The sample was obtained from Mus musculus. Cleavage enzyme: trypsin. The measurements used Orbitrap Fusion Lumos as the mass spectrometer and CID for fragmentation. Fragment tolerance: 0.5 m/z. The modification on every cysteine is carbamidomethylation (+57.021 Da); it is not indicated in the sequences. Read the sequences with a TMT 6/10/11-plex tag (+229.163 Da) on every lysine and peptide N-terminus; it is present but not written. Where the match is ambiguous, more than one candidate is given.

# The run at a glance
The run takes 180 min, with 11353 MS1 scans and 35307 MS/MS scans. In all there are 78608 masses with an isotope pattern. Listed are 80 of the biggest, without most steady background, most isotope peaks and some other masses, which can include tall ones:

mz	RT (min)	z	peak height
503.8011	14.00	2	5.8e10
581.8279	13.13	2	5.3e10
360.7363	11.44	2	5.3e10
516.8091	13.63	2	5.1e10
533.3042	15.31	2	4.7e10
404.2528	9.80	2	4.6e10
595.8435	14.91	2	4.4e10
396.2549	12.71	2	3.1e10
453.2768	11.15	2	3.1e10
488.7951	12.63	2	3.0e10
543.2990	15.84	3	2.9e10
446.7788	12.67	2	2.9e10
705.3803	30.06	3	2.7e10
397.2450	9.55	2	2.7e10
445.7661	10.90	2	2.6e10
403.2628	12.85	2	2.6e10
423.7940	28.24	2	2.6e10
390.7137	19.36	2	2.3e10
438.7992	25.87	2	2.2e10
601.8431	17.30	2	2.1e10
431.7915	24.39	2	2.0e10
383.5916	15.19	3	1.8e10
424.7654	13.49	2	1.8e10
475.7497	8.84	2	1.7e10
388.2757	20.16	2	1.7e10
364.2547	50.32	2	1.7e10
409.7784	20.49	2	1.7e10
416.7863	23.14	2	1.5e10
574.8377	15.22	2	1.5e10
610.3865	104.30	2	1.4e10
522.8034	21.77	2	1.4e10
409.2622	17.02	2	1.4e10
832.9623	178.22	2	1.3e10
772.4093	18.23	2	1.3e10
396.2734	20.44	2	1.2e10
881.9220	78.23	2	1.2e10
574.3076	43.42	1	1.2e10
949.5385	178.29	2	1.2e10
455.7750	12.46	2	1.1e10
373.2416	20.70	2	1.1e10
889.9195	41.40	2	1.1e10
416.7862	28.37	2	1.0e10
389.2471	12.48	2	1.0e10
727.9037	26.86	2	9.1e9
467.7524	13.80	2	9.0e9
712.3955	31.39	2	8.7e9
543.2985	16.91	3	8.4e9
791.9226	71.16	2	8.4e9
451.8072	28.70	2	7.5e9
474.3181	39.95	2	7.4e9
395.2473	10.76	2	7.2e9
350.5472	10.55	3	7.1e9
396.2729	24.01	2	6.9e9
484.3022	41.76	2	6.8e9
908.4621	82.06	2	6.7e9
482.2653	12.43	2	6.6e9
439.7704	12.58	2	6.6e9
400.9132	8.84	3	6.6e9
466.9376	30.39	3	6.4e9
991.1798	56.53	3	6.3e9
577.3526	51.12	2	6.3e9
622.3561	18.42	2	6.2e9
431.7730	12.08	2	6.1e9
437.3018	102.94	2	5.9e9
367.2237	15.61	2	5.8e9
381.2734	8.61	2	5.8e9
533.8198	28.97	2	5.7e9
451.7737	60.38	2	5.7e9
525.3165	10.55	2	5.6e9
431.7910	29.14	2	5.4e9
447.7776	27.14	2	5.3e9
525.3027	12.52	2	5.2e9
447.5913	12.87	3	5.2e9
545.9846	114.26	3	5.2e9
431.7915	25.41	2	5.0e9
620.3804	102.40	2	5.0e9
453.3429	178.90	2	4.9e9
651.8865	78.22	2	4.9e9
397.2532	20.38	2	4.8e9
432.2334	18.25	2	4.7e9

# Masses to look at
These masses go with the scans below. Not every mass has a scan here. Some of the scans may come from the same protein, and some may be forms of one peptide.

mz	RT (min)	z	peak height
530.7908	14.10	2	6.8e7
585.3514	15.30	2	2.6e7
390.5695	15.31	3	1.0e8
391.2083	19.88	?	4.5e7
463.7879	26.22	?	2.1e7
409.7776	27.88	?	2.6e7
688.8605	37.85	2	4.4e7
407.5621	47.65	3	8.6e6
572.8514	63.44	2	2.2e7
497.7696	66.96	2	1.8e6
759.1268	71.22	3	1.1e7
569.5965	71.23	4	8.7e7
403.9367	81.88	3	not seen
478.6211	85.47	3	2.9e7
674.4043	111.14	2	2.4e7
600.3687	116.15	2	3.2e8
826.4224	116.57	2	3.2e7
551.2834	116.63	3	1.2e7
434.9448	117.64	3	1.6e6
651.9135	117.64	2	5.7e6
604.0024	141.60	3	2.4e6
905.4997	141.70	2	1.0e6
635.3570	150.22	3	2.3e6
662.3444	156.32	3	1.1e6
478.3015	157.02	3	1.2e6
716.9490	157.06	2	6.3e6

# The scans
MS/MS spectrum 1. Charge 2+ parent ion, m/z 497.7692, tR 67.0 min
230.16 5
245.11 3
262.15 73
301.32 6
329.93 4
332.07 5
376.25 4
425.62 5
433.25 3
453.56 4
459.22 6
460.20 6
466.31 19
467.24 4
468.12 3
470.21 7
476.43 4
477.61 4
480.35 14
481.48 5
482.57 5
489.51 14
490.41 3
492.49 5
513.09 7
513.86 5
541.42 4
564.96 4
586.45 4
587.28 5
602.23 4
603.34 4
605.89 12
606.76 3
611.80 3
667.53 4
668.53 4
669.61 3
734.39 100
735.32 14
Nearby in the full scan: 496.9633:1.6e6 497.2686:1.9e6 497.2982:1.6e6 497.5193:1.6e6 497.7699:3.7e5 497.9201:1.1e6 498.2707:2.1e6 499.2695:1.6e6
Ranked matches: no peptide assigned

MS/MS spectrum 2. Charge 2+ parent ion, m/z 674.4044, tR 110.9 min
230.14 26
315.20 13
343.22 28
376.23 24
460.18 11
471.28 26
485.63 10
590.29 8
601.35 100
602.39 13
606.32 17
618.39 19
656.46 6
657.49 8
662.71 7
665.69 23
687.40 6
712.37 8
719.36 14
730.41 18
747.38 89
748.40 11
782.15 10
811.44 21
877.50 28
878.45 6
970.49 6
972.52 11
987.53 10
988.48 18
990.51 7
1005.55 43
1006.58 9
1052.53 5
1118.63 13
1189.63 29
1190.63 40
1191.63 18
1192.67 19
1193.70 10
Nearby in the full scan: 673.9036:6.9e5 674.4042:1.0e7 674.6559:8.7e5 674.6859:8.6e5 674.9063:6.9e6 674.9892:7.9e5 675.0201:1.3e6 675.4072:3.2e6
Ranked matches:
* IQFEPQK: 0.99
Labelled peaks:
- 601.35: y3
- 747.38: b4
- 1005.55: y6
- 343.22: b1
- 877.50: y5
- 471.28: b2
- 376.23: y1
- 665.69: p-H2O 2+
- 618.39: b3
- 988.48: y6-NH3
- 730.41: y4
- 719.36: a4
- 602.39: y3 13C
- 315.20: a1
- 748.40: b4 13C
- 972.52: b6
- 987.53: y6-H2O
- 1006.58: y6 13C
- 712.37: y4-H2O
- 590.29: a3
- 878.45: y5 13C

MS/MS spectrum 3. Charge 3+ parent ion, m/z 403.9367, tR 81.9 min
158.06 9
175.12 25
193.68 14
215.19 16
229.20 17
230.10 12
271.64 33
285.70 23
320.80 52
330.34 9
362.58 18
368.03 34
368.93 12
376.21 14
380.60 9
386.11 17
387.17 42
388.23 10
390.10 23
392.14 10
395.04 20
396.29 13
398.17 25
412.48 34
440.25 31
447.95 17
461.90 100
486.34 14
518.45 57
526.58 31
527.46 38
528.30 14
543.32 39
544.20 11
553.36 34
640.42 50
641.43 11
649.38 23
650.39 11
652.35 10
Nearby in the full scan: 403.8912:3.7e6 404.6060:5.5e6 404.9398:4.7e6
Ranked matches:
* RALPGVVLR: 0.99
Labelled peaks:
- 461.90: b7 2+
- 518.45: b8 2+
- 320.80: y6 2+
- 640.42: y6
- 387.17: y3
- 543.32: y5
- 553.36: b3-NH3
- 412.48: b6 2+
- 440.25: b2-NH3
- 175.12: y1
- 398.17: p-H2O 3+
- 649.38: b4-H2O
- 285.70: b3 2+
- 229.20: b2 2+
- 193.68: b1 2+
- 486.34: y4
- 650.39: b4-H2O 13C
- 544.20: y5 13C
- 641.43: y6 13C
- 388.23: y3 13C
- 158.06: y1-NH3

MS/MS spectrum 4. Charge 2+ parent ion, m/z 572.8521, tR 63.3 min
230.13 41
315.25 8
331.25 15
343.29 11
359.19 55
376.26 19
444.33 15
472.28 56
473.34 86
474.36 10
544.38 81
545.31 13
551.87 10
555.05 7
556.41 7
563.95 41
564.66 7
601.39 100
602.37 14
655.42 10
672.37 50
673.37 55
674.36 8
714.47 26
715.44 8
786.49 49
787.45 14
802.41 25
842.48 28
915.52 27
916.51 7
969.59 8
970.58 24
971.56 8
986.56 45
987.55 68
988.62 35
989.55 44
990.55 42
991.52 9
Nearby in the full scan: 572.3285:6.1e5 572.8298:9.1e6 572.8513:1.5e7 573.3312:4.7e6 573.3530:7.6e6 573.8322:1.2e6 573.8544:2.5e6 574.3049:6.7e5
Ranked matches:
* ELQTLRR: 0.45
* LQETLRR: 0.30
* IEQITRR: 0.15
Different peptides fit this precursor.
Labelled peaks for the leading candidate:
- 472.28: b2
- 673.37: y5
- 359.19: b1
- 786.49: y6
- 563.95: p-H2O 2+
- 970.58: b6
- 444.33: y3 or a2
- 331.25: y2 or a1
- 787.45: y6 13C
- 545.31: y4
- 655.42: y5-H2O
- 674.36: y5 13C
- 971.56: b6 13C
- 564.66: p-NH3 2+

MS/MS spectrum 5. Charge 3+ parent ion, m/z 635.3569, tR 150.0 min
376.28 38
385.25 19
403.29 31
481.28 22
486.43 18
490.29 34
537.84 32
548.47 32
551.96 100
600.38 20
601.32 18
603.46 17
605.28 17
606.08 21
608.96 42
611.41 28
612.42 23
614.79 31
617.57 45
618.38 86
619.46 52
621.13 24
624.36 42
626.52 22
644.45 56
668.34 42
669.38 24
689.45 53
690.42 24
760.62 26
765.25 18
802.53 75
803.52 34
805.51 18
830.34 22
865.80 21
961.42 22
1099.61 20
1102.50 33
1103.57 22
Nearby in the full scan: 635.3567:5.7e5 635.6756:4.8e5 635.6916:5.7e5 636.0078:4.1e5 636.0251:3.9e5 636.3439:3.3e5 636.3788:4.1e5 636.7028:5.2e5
Ranked matches:
* FLQALPAEHGPEPLR: 0.99
Labelled peaks:
- 551.96: y10 2+
- 618.38: b3
- 802.53: b5
- 689.45: b4
- 668.34: y6
- 490.29: b2
- 803.52: b5 13C
- 1102.50: y10
- 403.29: y7 2+
- 611.41: y5
- 760.62: b12 2+
- 690.42: b4 13C
- 669.38: y6 13C
- 1103.57: y10 13C
- 865.80: b14 2+
- 1099.61: b8
- 600.38: b3-H2O
- 385.25: y3
- 805.51: y7

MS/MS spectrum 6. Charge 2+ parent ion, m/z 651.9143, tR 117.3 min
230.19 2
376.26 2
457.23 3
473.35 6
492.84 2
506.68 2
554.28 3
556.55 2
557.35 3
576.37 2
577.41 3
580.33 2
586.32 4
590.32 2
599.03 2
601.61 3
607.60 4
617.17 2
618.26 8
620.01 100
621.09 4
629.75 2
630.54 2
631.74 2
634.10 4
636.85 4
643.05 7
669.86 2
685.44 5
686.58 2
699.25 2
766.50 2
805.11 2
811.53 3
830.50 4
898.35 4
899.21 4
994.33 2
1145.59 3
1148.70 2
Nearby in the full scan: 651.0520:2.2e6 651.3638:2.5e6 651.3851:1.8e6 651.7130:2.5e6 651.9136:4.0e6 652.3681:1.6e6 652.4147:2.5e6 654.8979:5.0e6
Ranked matches:
* M[+15.9949]QLVLPK: 0.90
Labelled peaks:
- 618.26: b3
- 643.05: p-H2O 2+
- 473.35: y2
- 685.44: y4
- 586.32: y3
- 830.50: b5
- 376.26: y1
- 686.58: y4 13C
- 590.32: a3

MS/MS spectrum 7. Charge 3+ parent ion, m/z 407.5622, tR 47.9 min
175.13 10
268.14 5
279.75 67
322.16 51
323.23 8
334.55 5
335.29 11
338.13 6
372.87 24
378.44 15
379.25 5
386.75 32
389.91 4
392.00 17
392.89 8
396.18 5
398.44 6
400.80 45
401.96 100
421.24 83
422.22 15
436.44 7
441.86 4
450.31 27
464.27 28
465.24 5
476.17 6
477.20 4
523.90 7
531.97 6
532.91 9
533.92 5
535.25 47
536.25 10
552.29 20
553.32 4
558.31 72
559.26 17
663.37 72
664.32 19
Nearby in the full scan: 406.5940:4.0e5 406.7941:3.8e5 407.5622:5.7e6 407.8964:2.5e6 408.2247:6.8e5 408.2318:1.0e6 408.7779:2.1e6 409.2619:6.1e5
Ranked matches:
* AYAQHVFR: 0.99
Labelled peaks:
- 421.24: y3
- 558.31: y4
- 663.37: b4
- 279.75: y4 2+
- 322.16: y2
- 535.25: b3
- 400.80: b5 2+
- 464.27: b2
- 450.31: b6 2+
- 664.32: b4 13C
- 559.26: y4 13C
- 422.22: y3 13C
- 536.25: b3 13C
- 175.13: y1
- 523.90: b7 2+
- 465.24: b2 13C

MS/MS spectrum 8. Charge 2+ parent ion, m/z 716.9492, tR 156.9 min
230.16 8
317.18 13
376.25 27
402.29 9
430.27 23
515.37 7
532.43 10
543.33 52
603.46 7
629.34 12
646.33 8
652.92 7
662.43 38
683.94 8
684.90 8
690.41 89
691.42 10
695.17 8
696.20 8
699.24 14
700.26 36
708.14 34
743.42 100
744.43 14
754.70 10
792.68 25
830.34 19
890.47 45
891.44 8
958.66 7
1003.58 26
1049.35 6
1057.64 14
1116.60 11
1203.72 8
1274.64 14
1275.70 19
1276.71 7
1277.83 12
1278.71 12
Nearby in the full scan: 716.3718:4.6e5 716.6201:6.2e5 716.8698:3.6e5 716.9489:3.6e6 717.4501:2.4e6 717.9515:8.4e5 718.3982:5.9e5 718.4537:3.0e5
Ranked matches:
* SILFPNGVK: 0.99
Labelled peaks:
- 743.42: y5
- 690.41: b4
- 543.33: b3
- 890.47: y6
- 662.43: a4
- 708.14: p-H2O 2+
- 376.25: y1
- 1003.58: y7
- 430.27: b2
- 1057.64: b8
- 744.43: y5 13C
- 317.18: b1
- 629.34: y4-NH3
- 1116.60: y8
- 532.43: y3
- 691.42: b4 13C
- 402.29: a2
- 891.44: y6 13C
- 646.33: y4
- 958.66: b7

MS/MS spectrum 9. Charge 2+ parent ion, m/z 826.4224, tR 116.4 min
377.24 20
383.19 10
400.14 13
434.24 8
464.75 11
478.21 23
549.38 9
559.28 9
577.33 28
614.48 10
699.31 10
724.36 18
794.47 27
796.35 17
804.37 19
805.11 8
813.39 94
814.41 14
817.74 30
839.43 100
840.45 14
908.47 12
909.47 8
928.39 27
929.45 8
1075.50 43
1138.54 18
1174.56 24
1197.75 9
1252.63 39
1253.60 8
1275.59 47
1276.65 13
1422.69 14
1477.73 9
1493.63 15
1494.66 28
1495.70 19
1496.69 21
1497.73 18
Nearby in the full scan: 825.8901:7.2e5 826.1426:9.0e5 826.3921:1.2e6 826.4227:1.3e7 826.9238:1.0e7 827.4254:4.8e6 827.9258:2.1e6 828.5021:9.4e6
Ranked matches:
* FTVFDNGQNPQR: 0.99
Labelled peaks:
- 839.43: b5
- 813.39: y7
- 1275.59: y11
- 1075.50: y9
- 1252.63: b9
- 817.74: p-H2O 2+
- 577.33: b3
- 928.39: y8
- 1174.56: y10
- 478.21: b2
- 377.24: b1
- 724.36: b4
- 1138.54: b8
- 796.35: y7-NH3
- 840.45: b5 13C
- 814.41: y7 13C
- 1276.65: y11 13C
- 400.14: y3
- 464.75: y8 2+
- 699.31: y6
- 383.19: y3-NH3
- 559.28: b3-H2O
- 1477.73: b11
- 549.38: a3
- 929.45: y8 13C
- 1253.60: b9 13C

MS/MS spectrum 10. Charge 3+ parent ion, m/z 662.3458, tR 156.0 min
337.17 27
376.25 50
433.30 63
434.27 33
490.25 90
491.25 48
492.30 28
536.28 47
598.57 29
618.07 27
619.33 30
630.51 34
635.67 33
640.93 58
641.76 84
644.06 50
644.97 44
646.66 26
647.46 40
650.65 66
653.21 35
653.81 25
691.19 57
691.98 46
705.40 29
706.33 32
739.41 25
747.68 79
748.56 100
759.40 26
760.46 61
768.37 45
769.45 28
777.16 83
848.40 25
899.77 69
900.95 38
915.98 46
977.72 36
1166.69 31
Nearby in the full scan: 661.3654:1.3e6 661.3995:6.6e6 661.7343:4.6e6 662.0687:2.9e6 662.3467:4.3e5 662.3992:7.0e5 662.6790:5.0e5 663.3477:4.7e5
Ranked matches:
* LFASAEETFSHCK: 0.80
* anything else: 0.20
Labelled peaks:
- 748.56: y11 2+
- 490.25: b2
- 760.46: y4
- 376.25: y1
- 536.28: y2
- 337.17: y3 2+ or y6 3+
- 848.40: b6
- 739.41: y11-H2O 2+

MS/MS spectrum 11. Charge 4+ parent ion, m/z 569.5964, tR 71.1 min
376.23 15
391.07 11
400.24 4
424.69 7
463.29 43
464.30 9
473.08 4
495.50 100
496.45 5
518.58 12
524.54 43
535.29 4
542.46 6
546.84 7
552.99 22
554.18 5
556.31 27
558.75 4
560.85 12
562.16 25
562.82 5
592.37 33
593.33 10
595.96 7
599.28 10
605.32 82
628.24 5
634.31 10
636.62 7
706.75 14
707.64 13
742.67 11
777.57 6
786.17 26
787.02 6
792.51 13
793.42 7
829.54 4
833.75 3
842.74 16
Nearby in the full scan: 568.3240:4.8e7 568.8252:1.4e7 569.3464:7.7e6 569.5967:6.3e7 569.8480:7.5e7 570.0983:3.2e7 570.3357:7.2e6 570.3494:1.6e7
Ranked matches:
* KKPETPDSLESK: 0.99
Labelled peaks:
- 495.50: b7 3+
- 605.32: b10 3+
- 524.54: b8 3+
- 463.29: y2
- 592.37: y3
- 786.17: b8 2+
- 562.16: b9 3+
- 842.74: b9 2+
- 376.23: y1
- 792.51: y5
- 742.67: b7 2+
- 593.33: y3 13C
- 634.31: b11 3+
- 464.30: y2 13C
- 793.42: y5 13C
- 636.62: b5 2+
- 473.08: b2 2+

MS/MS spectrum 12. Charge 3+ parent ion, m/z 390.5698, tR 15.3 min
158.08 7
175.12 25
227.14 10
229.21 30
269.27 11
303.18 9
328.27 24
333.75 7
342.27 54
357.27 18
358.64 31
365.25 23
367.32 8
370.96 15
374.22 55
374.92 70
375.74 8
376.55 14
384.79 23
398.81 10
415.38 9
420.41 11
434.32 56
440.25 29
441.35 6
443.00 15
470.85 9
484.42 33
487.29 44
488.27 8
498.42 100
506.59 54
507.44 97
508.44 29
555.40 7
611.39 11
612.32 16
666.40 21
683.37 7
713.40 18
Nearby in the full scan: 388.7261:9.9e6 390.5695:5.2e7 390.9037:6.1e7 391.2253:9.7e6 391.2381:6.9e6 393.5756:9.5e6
Ranked matches:
* ARPEIAQR: 0.99
Labelled peaks:
- 498.42: b7 2+
- 434.32: b6 2+
- 374.22: y3
- 342.27: b4 2+
- 487.29: y4
- 229.21: b2 2+
- 440.25: b2-NH3
- 175.12: y1
- 384.79: p-H2O 3+
- 357.27: y6 2+ or y3-NH3
- 713.40: y6
- 398.81: b5 2+
- 303.18: y2
- 488.27: y4 13C
- 683.37: b4
- 158.08: y1-NH3
- 441.35: b2-NH3 13C

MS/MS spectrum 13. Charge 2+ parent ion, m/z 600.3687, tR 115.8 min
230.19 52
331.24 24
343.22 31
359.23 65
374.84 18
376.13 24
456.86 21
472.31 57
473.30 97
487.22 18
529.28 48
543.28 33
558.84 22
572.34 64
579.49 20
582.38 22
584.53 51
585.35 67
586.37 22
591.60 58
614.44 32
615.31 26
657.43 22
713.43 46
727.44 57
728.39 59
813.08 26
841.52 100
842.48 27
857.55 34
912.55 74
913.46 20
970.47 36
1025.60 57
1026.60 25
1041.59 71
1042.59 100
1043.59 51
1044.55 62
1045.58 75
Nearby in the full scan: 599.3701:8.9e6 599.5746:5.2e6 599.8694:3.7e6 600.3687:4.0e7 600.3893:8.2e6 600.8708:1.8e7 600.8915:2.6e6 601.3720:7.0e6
Ranked matches:
* EILQQALR: 0.99
Labelled peaks:
- 841.52: y7
- 912.55: b6
- 585.35: b3
- 359.23: y3 or b1
- 728.39: y6
- 591.60: p-H2O 2+
- 472.31: b2
- 1025.60: b7
- 713.43: b4
- 842.48: y7 13C
- 615.31: y5
- 1026.60: b7 13C
- 331.24: a1
- 586.37: b3 13C
- 913.46: b6 13C
- 487.22: y4

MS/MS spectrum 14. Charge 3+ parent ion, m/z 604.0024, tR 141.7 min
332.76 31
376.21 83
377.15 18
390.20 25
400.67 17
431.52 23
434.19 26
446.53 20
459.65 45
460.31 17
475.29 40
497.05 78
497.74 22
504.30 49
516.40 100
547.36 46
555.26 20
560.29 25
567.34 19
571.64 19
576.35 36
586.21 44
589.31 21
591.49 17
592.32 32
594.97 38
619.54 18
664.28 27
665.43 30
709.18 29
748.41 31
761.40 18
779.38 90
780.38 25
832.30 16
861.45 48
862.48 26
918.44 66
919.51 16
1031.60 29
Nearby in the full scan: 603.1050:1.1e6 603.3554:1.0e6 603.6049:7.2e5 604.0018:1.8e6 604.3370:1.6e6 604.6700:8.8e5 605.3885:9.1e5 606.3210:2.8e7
Ranked matches:
* YGQLGLGIDCQK: 0.99
Labelled peaks:
- 516.40: b8 2+
- 779.38: y4
- 376.21: y1
- 918.44: b7
- 504.30: y2
- 861.45: b6
- 459.65: b7 2+
- 475.29: y6 2+
- 332.76: y3 2+
- 748.41: b5
- 1031.60: b8
- 664.28: y3
- 862.48: b6 13C
- 780.38: y4 13C
- 560.29: y8 2+ or b3-H2O
- 390.20: y4 2+
- 431.52: b6 2+
- 761.40: y4-H2O
- 377.15: y1 13C
- 919.51: b7 13C

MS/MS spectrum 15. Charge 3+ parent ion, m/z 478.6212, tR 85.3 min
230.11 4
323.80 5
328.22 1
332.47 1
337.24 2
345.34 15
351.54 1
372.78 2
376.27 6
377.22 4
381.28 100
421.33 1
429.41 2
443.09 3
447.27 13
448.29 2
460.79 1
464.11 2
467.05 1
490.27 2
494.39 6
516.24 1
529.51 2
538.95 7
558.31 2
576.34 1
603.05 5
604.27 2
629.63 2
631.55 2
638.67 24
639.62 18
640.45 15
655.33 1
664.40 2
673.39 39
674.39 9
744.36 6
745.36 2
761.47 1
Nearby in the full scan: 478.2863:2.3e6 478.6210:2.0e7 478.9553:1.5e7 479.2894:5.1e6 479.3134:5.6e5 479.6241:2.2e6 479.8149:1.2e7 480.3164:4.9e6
Ranked matches:
* FLRDPEAK: 0.99
Labelled peaks:
- 381.28: b4 2+
- 673.39: y4
- 447.27: y2
- 674.39: y4 13C
- 494.39: b6 2+
- 376.27: y1
- 323.80: b3 2+
- 377.22: b1
- 558.31: y3-H2O
- 337.24: y4 2+
- 529.51: y7 2+
- 448.29: y2 13C
- 761.47: b4

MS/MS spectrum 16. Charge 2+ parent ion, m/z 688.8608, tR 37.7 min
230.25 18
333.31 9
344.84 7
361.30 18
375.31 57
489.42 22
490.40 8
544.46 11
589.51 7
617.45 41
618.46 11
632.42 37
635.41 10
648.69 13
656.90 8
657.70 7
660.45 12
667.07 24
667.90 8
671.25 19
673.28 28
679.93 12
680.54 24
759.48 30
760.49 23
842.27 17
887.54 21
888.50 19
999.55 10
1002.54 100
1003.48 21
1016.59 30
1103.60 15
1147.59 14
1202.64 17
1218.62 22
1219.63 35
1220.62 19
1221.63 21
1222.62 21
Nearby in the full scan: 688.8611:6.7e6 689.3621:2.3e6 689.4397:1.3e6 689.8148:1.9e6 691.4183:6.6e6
Ranked matches:
* MQQAAQDTVR: 0.99
Labelled peaks:
- 1002.54: b7
- 375.31: y3
- 617.45: b3
- 1016.59: y9
- 759.48: b5
- 760.49: y7
- 489.42: b2
- 887.54: b6
- 1003.48: b7 13C
- 888.50: y8
- 361.30: b1
- 1202.64: b9
- 1103.60: b8
- 679.93: p-H2O 2+
- 660.45: a4
- 999.55: y9-NH3
- 333.31: a1
- 589.51: a3

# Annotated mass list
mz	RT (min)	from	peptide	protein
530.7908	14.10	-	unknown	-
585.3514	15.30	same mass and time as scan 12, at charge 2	ARPEIAQR	Rbp3
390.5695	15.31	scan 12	ARPEIAQR	Rbp3
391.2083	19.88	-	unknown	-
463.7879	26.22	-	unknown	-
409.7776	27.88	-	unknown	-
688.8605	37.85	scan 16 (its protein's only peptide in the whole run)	MQQAAQDTVR	Bbip1 (rests on one peptide)
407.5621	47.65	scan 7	AYAQHVFR	Rcvrn
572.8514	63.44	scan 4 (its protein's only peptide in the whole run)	ELQTLRR (only a guess)	Clec4f, if the peptide is right (rests on one peptide)
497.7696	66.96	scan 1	unknown	-
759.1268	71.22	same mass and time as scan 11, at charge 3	KKPETPDSLESK	Tulp1
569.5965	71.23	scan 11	KKPETPDSLESK	Tulp1
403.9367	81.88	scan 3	RALPGVVLR	Rbp3
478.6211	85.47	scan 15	FLRDPEAK	Tulp1
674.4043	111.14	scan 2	IQFEPQK	Rcvrn
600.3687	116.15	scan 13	EILQQALR	Rbp3
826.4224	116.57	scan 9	FTVFDNGQNPQR	Tulp1
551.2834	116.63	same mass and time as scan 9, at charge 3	FTVFDNGQNPQR	Tulp1
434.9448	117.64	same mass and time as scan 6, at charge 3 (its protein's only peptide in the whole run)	M[+15.9949]QLVLPK	Serpine2 (rests on one peptide)
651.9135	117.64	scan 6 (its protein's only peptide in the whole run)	M[+15.9949]QLVLPK	Serpine2 (rests on one peptide)
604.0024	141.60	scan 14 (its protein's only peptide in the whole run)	YGQLGLGIDCQK	Herc4 (rests on one peptide)
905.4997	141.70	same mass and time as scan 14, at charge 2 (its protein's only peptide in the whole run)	YGQLGLGIDCQK	Herc4 (rests on one peptide)
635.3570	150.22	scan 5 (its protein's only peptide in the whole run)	FLQALPAEHGPEPLR	Chd1l (rests on one peptide)
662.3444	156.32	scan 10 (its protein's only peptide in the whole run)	LFASAEETFSHCK (uncertain)	Prmt3, if the peptide is right (rests on one peptide)
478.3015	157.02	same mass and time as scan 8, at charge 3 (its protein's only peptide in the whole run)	SILFPNGVK	Impg2 (rests on one peptide)
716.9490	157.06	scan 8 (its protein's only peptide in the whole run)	SILFPNGVK	Impg2 (rests on one peptide)

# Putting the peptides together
- Scans 2 and 7: 2 peptides of Recoverin (Rcvrn, P34057). These scans cover residues 64-71 and 186-192 of its 202 residues.
- Scans 3, 12 and 13: 3 peptides of Retinol-binding protein 3 (Rbp3, P49194). These scans cover residues 324-332, 650-657 and 1226-1233 of its 1234 residues.
- Scans 9, 11 and 15: 3 peptides of Tubby-related protein 1 (Tulp1, Q9Z273). These scans cover residues 44-55, 86-93 and 380-391 of its 543 residues.